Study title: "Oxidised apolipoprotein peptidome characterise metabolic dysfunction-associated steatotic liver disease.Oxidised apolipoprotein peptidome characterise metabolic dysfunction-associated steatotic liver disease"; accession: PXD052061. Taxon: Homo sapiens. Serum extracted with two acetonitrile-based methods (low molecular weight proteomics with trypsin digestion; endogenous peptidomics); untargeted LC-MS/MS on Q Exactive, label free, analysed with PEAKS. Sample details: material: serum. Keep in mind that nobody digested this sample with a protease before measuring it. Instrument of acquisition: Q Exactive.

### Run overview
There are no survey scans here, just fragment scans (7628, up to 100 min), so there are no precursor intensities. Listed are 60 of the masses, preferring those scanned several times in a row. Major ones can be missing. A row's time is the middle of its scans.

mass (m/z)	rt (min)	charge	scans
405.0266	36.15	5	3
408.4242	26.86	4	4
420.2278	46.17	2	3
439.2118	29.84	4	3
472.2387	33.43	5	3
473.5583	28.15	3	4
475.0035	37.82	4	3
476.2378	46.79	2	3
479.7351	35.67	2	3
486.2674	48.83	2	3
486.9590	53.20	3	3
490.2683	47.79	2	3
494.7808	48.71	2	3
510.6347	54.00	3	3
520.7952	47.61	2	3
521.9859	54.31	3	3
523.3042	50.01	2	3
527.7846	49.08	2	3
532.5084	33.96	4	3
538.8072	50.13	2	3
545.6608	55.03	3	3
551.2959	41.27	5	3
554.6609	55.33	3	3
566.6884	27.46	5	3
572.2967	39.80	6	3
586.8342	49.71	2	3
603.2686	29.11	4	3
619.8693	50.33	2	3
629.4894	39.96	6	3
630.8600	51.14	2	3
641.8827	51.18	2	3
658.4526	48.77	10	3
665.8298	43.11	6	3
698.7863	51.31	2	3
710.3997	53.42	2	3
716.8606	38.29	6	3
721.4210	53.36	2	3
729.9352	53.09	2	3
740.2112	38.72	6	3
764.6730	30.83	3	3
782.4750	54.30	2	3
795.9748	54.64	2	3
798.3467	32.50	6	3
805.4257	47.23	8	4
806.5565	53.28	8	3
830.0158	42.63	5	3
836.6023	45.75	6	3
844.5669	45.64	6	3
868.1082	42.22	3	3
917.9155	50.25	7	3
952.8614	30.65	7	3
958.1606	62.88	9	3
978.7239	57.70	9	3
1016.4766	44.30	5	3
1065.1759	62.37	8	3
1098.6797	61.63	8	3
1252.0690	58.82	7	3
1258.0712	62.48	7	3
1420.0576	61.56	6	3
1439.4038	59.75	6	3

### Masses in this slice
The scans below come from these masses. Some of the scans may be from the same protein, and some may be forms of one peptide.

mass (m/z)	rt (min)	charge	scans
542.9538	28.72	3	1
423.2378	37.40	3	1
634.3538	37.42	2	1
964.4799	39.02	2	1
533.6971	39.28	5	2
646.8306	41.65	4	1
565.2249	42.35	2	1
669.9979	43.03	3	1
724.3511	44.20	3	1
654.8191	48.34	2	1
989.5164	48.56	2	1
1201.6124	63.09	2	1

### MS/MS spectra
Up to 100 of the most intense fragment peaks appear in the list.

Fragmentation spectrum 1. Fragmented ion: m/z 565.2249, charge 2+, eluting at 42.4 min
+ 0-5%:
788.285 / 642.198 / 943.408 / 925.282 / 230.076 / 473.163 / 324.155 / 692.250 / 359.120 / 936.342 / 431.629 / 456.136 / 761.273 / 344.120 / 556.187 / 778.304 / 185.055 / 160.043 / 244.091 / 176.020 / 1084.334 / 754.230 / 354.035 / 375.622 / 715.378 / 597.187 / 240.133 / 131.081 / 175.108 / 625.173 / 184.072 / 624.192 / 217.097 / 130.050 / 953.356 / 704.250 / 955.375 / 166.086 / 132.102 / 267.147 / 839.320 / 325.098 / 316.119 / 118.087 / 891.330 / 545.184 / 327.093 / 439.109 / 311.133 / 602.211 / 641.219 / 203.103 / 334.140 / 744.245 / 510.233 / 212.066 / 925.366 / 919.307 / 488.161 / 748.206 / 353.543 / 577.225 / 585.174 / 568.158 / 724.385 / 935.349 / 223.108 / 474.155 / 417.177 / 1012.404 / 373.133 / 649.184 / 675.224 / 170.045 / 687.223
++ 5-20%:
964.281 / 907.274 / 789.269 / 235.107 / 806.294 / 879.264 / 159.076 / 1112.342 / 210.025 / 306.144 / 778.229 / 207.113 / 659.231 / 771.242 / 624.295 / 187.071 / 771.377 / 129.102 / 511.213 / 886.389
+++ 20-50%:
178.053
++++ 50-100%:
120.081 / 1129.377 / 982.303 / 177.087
Ion assignments: 177.087: y2 +SA, 324.155: y3 +F, 230.076: b2 +ND, 344.120: b3 +N, 473.163: b4 +E, 602.211: b5 +E, 659.231: b6 +G, 806.294: b7 +F, 953.356: b8 +F, 159.076: y2-H2O, 306.144: y3-H2O, 510.233: y5-H2O, 212.066: b2-H2O, 327.093: b3-NH3, 456.136: b4-NH3, 585.174: b5-NH3, 641.219: b6-H2O, 642.198: b6-NH3, 788.285: b7-H2O, 789.269: b7-NH3, 935.349: b8-H2O, 936.342: b8-NH3, 778.304: a7, 925.366: a8, 334.140: internal-EGF, 359.120: internal-DNE, 373.133: internal-NEE, 488.161: internal-DNEE, 120.081: immonium F
Suggested sequence: NDNEEGFFSA (prob. 0.98)
From: Fibrinogen beta chain (FGB, P02675)

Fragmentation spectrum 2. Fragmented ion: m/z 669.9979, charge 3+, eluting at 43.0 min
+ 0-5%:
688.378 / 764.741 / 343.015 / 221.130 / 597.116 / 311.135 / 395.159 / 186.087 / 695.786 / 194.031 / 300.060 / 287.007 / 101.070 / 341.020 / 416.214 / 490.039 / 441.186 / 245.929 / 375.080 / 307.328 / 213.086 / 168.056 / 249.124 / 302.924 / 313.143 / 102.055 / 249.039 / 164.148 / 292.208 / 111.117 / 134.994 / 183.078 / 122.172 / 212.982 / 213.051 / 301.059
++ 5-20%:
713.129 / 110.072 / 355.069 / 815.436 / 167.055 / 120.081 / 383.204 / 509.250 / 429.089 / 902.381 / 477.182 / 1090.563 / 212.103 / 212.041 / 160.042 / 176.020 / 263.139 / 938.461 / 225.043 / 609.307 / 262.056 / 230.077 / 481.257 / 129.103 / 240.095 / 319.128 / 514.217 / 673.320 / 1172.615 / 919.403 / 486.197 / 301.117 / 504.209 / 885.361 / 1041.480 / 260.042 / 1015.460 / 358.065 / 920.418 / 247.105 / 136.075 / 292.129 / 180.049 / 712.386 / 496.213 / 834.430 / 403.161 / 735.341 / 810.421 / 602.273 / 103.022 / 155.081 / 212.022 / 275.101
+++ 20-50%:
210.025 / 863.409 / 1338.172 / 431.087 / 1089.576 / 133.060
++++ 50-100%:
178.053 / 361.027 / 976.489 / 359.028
Ion assignments: 133.060: y1 +N, 247.105: y2 +N, 504.209: y5 +DAA, 919.403: y9, 509.250: b4, 735.341: b6 +PE, 863.409: b7 +Q, 976.489: b8 +L, 1089.576: b9 +I, 688.378: b12^2 +TGK, 810.421: b14^2 +ED, 938.461: b17^2 +AAN, 230.077: y2-NH3, 301.117: y3-NH3, 486.197: y5-H2O, 902.381: y9-NH3, 1015.460: y10-NH3, 1172.615: b10-H2O, 481.257: a4, 416.214: internal-TGKE, 101.070: immonium Q, 102.055: immonium E, 110.072: immonium H, 120.081: immonium F
Suggested sequence: (pyro)-QLFHPEQLITGKEDAANN (prob. 0.90) or (pyro)-QIFHPEQLITGKEDAANN (prob. 0.10)
From: Tubulin alpha-4A chain (TUBA4A, P68366) (or a close relative)

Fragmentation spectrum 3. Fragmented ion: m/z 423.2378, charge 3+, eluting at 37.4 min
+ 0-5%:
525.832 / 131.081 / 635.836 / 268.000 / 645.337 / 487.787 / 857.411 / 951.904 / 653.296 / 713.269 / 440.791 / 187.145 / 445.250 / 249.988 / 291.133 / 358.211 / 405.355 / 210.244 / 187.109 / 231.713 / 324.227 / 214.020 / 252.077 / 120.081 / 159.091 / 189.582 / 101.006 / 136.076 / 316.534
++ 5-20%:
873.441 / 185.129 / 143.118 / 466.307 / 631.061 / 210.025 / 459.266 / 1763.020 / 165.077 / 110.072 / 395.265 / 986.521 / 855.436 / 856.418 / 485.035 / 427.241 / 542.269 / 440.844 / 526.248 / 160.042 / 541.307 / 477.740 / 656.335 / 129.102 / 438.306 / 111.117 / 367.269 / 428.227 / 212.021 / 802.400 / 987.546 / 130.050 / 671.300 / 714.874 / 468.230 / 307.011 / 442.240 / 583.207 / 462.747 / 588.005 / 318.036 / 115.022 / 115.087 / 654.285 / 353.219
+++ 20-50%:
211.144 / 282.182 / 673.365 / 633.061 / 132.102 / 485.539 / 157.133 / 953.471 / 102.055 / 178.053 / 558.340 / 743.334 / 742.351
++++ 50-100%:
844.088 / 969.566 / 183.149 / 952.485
Ion assignments: 132.102: y1 +L, 459.266: y4 +RGN, 558.340: y5 +V, 673.365: y6 +D, 802.400: y7 +E, 873.441: y8 +A, 986.521: y9 +L, 185.129: b2 +LA, 282.182: b3 +P, 395.265: b4 +L, 466.307: b5 +A, 442.240: y4-NH3, 541.307: y5-NH3, 656.335: y6-NH3, 855.436: y8-H2O, 856.418: y8-NH3, 428.227: y8-H2O^2, 157.133: a2, 367.269: a4, 438.306: a5, 353.219: internal-APLA, 427.241: internal-VRGN, 526.248: internal-PLAED, 102.055: immonium E
Suggested sequence: LAPLAEDVRGNL (prob. 0.99)
From: Apolipoprotein A-IV (APOA4, P06727)

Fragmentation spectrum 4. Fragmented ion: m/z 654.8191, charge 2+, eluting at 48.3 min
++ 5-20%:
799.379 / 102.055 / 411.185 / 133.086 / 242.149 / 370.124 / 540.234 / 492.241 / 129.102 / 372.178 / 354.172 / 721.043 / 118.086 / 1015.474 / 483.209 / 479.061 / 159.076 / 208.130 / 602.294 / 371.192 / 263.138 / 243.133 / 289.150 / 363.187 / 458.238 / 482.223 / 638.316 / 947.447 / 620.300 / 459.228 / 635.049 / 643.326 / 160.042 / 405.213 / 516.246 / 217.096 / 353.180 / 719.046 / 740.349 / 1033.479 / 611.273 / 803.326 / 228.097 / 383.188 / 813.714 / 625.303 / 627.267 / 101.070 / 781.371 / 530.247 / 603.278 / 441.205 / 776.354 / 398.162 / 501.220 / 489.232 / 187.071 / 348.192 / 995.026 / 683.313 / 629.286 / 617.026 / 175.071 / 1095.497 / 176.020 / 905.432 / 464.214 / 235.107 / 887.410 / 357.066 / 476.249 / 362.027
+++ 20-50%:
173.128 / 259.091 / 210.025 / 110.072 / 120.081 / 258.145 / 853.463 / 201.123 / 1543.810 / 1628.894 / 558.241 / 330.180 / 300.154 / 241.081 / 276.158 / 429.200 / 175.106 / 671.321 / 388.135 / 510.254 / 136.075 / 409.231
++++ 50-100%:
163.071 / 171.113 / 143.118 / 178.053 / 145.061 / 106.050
Ion assignments: 106.050: y1 +S, 163.071: y2 +G, 276.158: y3 +L, 363.187: y4 +S, 510.254: y5 +F, 638.316: y6 +Q, 171.113: b2 +GL, 300.154: b3 +E, 429.200: b4 +E, 558.241: b5 +E, 671.321: b6 +L, 799.379: b7 +Q, 1033.479: b9 +FS, 145.061: y2-H2O, 258.145: y3-H2O, 492.241: y5-H2O, 620.300: y6-H2O, 411.185: b4-H2O, 540.234: b5-H2O, 781.371: b7-H2O, 1015.474: b9-H2O, 143.118: a2, 530.247: a5, 643.326: a6, 330.180: internal-FSL-H2O, 348.192: internal-FSL, 353.180: internal-ELQ-H2O, 370.124: internal-EEE-H2O, 371.192: internal-ELQ, 372.178: internal-LEE, 388.135: internal-EEE, 405.213: internal-FSLG, 476.249: internal-LQFS, 501.220: internal-LEEE, 101.070: immonium Q, 102.055: immonium E, 120.081: immonium F
Suggested sequence: GLEEELQFSLGS (prob. 0.99)
From: Complement C4-A (C4A, P0C0L4) (or a close relative)

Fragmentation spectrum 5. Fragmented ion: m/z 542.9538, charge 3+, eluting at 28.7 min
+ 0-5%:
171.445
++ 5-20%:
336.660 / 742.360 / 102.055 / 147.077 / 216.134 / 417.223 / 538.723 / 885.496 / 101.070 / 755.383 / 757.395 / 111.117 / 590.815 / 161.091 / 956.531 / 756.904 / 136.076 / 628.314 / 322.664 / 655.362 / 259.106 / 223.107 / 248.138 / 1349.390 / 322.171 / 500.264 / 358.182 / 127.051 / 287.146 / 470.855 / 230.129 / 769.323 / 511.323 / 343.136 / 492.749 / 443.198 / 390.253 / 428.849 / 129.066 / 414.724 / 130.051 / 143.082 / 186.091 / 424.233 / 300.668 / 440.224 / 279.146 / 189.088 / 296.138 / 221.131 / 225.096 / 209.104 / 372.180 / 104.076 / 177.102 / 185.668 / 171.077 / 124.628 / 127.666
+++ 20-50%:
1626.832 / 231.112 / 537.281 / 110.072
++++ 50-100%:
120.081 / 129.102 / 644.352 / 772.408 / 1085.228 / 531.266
Ion assignments: 147.077: y1 +Q, 417.223: y3 +NR, 531.266: y4 +N, 644.352: y5 +L, 772.408: y6 +Q, 885.496: y7 +L, 956.531: y8 +A, 590.815: y10^2 +SH, 756.904: y13^2 +GFK, 742.360: b7, 129.066: y1-H2O, 130.051: y1-NH3, 755.383: y6-NH3, 537.281: parent-NH3^3, 209.104: internal-HA, 216.134: internal-KS, 296.138: internal-SHA, 424.233: internal-KSHA, 500.264: internal-FKSH, 110.072: immonium H, 120.081: immonium F
Suggested sequence: NGFKSHALQLNNRQ (prob. 0.99)
From: Complement C4-A (C4A, P0C0L4) (or a close relative)

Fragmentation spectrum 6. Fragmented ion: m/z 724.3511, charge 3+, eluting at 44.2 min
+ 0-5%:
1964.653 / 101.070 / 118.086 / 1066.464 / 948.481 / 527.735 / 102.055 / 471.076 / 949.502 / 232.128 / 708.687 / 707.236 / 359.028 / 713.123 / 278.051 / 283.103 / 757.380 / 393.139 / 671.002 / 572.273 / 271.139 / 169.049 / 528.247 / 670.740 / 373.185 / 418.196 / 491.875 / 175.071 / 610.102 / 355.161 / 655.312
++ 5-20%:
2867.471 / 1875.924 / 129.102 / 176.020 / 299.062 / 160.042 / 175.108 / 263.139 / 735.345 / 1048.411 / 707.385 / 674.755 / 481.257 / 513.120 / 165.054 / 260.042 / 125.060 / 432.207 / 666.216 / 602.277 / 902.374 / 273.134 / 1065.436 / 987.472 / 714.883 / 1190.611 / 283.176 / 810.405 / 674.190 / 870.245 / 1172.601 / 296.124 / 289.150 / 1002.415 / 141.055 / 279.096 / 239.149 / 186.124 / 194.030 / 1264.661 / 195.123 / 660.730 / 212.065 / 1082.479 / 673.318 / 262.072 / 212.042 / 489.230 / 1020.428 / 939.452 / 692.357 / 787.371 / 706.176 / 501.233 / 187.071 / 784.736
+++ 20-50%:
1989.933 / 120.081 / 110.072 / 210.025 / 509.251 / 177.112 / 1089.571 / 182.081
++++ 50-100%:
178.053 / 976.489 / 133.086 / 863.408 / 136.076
Against scan 2, the neutral mass is about 163.06 Da heavier. Shared peaks include scan 2's b4, b6, b7, b8, b9 and b14^2. Moved by the same mass: scan 2's y1 to 296.124 (y2 here), y9 to 1082.479 (y10 here).
Ion assignments: 182.081: y1 +Y, 296.124: y2 +N, 1082.479: y10, 509.251: b4, 735.345: b6 +PE, 863.408: b7 +Q, 432.207: b7^2, 976.489: b8 +L, 1089.571: b9 +I, 1190.611: b10 +T, 810.405: b14^2, 1875.924: b17 +AAN, 279.096: y2-NH3, 393.139: y3-NH3, 1065.436: y10-NH3, 355.161: b3-NH3, 1172.601: b10-H2O, 481.257: a4, 101.070: immonium Q, 102.055: immonium E, 110.072: immonium H, 120.081: immonium F, 136.076: immonium Y
Suggested sequence: (pyro)-QLFHPEQLITGKEDAANNY (prob. 0.90) or (pyro)-QIFHPEQLITGKEDAANNY (prob. 0.10)
From: Tubulin alpha-4A chain (TUBA4A, P68366) (or a close relative)

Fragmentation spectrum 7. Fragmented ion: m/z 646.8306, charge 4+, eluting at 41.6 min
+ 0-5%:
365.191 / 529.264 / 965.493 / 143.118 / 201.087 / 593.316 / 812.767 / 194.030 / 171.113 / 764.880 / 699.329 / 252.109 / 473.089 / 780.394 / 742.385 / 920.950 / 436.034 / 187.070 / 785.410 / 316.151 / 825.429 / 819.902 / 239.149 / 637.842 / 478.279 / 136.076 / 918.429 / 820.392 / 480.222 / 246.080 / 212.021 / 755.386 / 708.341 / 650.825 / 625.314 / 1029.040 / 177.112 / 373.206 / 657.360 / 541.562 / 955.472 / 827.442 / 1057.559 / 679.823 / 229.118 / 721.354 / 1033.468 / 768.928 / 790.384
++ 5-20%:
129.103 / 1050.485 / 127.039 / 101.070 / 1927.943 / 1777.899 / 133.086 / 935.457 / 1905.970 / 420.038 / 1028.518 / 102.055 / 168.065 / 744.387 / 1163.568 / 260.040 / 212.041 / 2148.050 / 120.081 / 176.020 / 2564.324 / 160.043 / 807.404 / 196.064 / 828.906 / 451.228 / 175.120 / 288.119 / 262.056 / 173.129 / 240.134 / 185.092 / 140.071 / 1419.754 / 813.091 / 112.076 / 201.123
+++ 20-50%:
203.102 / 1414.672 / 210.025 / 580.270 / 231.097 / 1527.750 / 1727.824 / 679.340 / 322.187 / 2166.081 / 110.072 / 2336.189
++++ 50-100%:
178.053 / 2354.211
Ion assignments: 175.120: y1 +R, 322.187: y2 +F, 451.228: y3 +E, 580.270: y4 +E, 679.340: y5 +V, 807.404: y6 +Q, 935.457: y7 +Q, 1050.485: y8 +D, 1163.568: y9 +L, 650.825: y10^2 +H, 1414.672: y12 +GG, 1527.750: y13 +L, 828.906: y14^2 +E, 1727.824: y15 +A, 920.950: y16^2 +L, 1927.943: y17 +S, 1028.518: y18^2 +K, 2354.211: y21 +GLQ, 785.410: y21^3, 231.097: b2 +TE, 288.119: b3 +G, 529.264: b5 +LQ, 657.360: b6 +K, 744.387: b7 +S, 1057.559: b10 +LAE, 825.429: b16^2, 1777.899: b17 +Q, 593.316: b17^3, 1905.970: b18 +Q, 790.384: y6-NH3, 918.429: y7-NH3, 1033.468: y8-NH3, 699.329: y12-NH3^2, 755.386: y13-H2O^2, 819.902: y14-H2O^2, 820.392: y14-NH3^2, 955.472: y17-H2O^2, 2166.081: y19-H2O, 2336.189: y21-H2O, 203.102: a2, 143.118: internal-GL-CO, 171.113: internal-GL, 173.129: internal-SL-CO, 187.070: internal-EG, 201.087: internal-AE, 201.123: internal-SL, 229.118: internal-LD, 252.109: internal-GGH, 365.191: internal-LGGH, 101.070: immonium Q, 102.055: immonium E, 110.072: immonium H, 120.081: immonium F
Suggested sequence: TEGLQKSLAELGGHLDQQVEEFR (prob. 0.99)
From: Apolipoprotein A-IV (APOA4, P06727)

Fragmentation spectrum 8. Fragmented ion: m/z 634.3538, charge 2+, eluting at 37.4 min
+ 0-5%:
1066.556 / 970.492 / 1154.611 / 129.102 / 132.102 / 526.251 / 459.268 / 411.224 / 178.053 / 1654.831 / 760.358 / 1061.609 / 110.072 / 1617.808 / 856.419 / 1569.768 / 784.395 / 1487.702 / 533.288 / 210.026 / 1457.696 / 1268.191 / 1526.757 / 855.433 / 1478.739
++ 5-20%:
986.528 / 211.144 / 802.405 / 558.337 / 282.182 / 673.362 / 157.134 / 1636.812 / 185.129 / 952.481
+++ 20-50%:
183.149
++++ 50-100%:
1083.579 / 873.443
The same neutral mass as scan 3, at another charge and at about the same time. Shared peaks include that scan's b3, y1, y4, y5, y6, y7, y8 and y9.
Ion assignments: 132.102: y1 +L, 459.268: y4 +RGN, 558.337: y5 +V, 673.362: y6 +D, 802.405: y7 +E, 873.443: y8 +A, 986.528: y9 +L, 1083.579: y10 +P, 1154.611: y11 +A, 185.129: b2 +LA, 282.182: b3 +P, 784.395: y7-H2O, 855.433: y8-H2O, 856.419: y8-NH3, 1066.556: y10-NH3, 533.288: y10-H2O^2, 157.134: a2, 183.149: internal-PL-CO, 211.144: internal-PL, 411.224: internal-PLAE, 526.251: internal-PLAED
Suggested sequence: LAPLAEDVRGNL (prob. 0.99)
From: Apolipoprotein A-IV (APOA4, P06727)

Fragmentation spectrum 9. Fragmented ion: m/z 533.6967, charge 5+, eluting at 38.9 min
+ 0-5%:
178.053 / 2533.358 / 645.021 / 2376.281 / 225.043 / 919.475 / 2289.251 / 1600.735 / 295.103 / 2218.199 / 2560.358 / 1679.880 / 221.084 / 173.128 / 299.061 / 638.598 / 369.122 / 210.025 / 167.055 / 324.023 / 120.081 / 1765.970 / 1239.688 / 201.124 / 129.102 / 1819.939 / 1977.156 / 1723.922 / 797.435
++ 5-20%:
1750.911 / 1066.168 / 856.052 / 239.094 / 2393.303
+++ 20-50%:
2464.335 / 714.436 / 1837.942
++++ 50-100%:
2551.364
Ion assignments: 714.436: y6, 1239.688: y11, 1977.156: y17, 2393.303: y21, 2464.335: y22 +A, 2551.364: y23 +S, 201.124: b2 +IS, 2218.199: y19-NH3, 2289.251: y20-NH3, 2376.281: y21-NH3, 2533.358: y23-H2O, 173.128: a2
Suggested sequence: ISASAEELRQRLAPLAEDVRGNLR (prob. 0.90)
From: Apolipoprotein A-IV (APOA4, P06727)

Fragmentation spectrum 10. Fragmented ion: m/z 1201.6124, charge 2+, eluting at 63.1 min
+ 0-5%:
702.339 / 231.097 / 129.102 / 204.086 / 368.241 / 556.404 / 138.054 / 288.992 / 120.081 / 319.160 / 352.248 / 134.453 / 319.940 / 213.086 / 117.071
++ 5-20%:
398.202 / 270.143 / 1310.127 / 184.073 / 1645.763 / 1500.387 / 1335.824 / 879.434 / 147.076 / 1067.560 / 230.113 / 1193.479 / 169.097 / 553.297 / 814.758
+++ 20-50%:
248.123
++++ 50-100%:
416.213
Ion assignments: 319.160: y3 +KDG, 416.213: b4, 398.202: b4-H2O, 230.113: internal-AGT, 120.081: immonium F
Suggested sequence: KATDFVADRAGTFKMVFTPKDG (prob. 0.60) or anything else (prob. 0.40)
From: Isocitrate dehydrogenase [NADP], mitochondrial (IDH2, P48735), if the peptide is right

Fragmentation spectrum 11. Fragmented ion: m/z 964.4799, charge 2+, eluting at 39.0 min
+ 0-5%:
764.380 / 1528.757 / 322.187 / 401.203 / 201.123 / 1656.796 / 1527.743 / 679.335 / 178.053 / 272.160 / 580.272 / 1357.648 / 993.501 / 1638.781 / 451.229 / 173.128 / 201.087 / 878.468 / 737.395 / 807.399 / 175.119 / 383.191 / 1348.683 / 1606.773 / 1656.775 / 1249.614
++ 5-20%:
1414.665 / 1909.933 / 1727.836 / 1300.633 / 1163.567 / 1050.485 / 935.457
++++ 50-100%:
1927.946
Against scan 7, the neutral mass is about 656.35 Da lighter. Recurring here: that scan's y5, y6, y7, y8, y9, y12, y13 and y15. Moved by the same mass: that scan's b10 to 401.203 (b4 here), b18 to 1249.614 (b12 here).
Ion assignments: 175.119: y1 +R, 322.187: y2 +F, 451.229: y3 +E, 580.272: y4 +E, 679.335: y5 +V, 807.399: y6 +Q, 935.457: y7 +Q, 1050.485: y8 +D, 1163.567: y9 +L, 1300.633: y10 +H, 1357.648: y11 +G, 1414.665: y12 +G, 1527.743: y13 +L, 764.380: y13^2, 1656.796: y14 +E, 1727.836: y15 +A, 201.123: b2 +SL, 272.160: b3 +A, 401.203: b4 +E, 878.468: b9, 993.501: b10 +D, 1249.614: b12 +QQ, 1348.683: b13 +V, 1606.773: b15 +EE, 1638.781: y14-H2O, 173.128: a2, 1927.946: parent, 201.087: internal-AE, 1528.757: y13 iso1
Suggested sequence: SLAELGGHLDQQVEEFR (prob. 0.99)
From: Apolipoprotein A-IV (APOA4, P06727)

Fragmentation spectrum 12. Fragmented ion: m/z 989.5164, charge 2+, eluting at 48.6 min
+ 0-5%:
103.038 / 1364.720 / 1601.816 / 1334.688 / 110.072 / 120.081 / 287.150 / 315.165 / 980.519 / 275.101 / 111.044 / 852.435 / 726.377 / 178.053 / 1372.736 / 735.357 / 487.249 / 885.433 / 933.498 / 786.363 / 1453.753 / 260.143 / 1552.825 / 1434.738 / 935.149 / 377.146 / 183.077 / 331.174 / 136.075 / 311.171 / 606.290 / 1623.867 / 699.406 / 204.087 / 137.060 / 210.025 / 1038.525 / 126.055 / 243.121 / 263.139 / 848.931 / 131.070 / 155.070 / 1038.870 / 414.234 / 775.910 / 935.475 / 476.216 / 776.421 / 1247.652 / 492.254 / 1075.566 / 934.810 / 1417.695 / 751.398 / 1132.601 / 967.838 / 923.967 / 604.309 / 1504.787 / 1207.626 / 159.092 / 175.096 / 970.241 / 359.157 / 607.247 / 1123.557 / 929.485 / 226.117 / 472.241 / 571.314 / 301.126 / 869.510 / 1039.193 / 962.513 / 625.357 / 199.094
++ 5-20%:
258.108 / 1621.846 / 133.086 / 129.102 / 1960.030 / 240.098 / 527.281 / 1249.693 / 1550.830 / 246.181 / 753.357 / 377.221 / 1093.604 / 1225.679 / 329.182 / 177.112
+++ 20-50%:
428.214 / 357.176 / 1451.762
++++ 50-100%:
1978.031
Ion assignments: 246.181: y2 +KV, 377.221: y3 +M, 492.254: y4 +D, 606.290: y5 +N, 753.357: y6 +F, 852.435: y7 +V, 980.519: y8 +K, 1093.604: y9 +I, 1249.693: y11 +GV, 625.357: y11^2, 1364.720: y12 +D, 1451.762: y13 +S, 726.377: y13^2, 1550.830: y14 +V, 775.910: y14^2, 1621.846: y15 +A, 258.108: b3 +(ac)-ASG, 357.176: b4 +V, 428.214: b5 +A, 527.281: b6 +V, 786.363: b9 +SDG, 885.433: b10 +V, 1225.679: b13 +IKV, 1372.736: b14 +F, 1601.816: b16 +ND, 735.357: y6-H2O, 962.513: y8-H2O, 1434.738: y13-NH3, 183.077: b2-H2O, 240.098: b3-H2O, 329.182: a4, 1978.031: parent, 260.143: internal-MK, 315.165: internal-SGVA, 359.157: internal-VSDG, 377.146: internal-FND, 476.216: internal-VFND, 120.081: immonium F
Suggested sequence: (ac)-ASGVAVSDGVIKVFNDMKV (prob. 0.99)
From: Cofilin-1 (CFL1, P23528)

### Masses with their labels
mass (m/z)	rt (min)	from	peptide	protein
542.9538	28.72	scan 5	NGFKSHALQLNNRQ	C4A (or a close relative)
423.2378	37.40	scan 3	LAPLAEDVRGNL	APOA4
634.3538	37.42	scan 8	LAPLAEDVRGNL	APOA4
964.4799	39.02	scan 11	SLAELGGHLDQQVEEFR	APOA4
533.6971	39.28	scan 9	ISASAEELRQRLAPLAEDVRGNLR	APOA4
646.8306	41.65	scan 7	TEGLQKSLAELGGHLDQQVEEFR	APOA4
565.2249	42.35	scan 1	NDNEEGFFSA	FGB
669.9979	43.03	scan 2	(pyro)-QLFHPEQLITGKEDAANN	TUBA4A (or a close relative)
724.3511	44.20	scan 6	(pyro)-QLFHPEQLITGKEDAANNY	TUBA4A (or a close relative)
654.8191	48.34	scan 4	GLEEELQFSLGS	C4A (or a close relative)
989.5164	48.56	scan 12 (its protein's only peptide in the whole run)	(ac)-ASGVAVSDGVIKVFNDMKV	CFL1 (rests on one peptide)
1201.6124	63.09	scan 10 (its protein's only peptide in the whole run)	KATDFVADRAGTFKMVFTPKDG (uncertain)	IDH2, if the peptide is right (rests on one peptide)

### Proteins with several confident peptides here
- Scans 2 and 6: 2 peptides of Tubulin alpha-4A chain (TUBA4A, P68366). These scans cover residues 85-103 of its 448 residues. Each could also come from a close relative.
- Scans 3, 7, 8, 9 and 11: 4 peptides of Apolipoprotein A-IV (APOA4, P06727). These scans cover residues 256-279 and 282-304 of its 396 residues.
- Scans 4 and 5: 2 peptides of Complement C4-A (C4A, P0C0L4). These scans cover residues 1337-1350 and 1353-1364 of its 1744 residues. Each could also come from a close relative.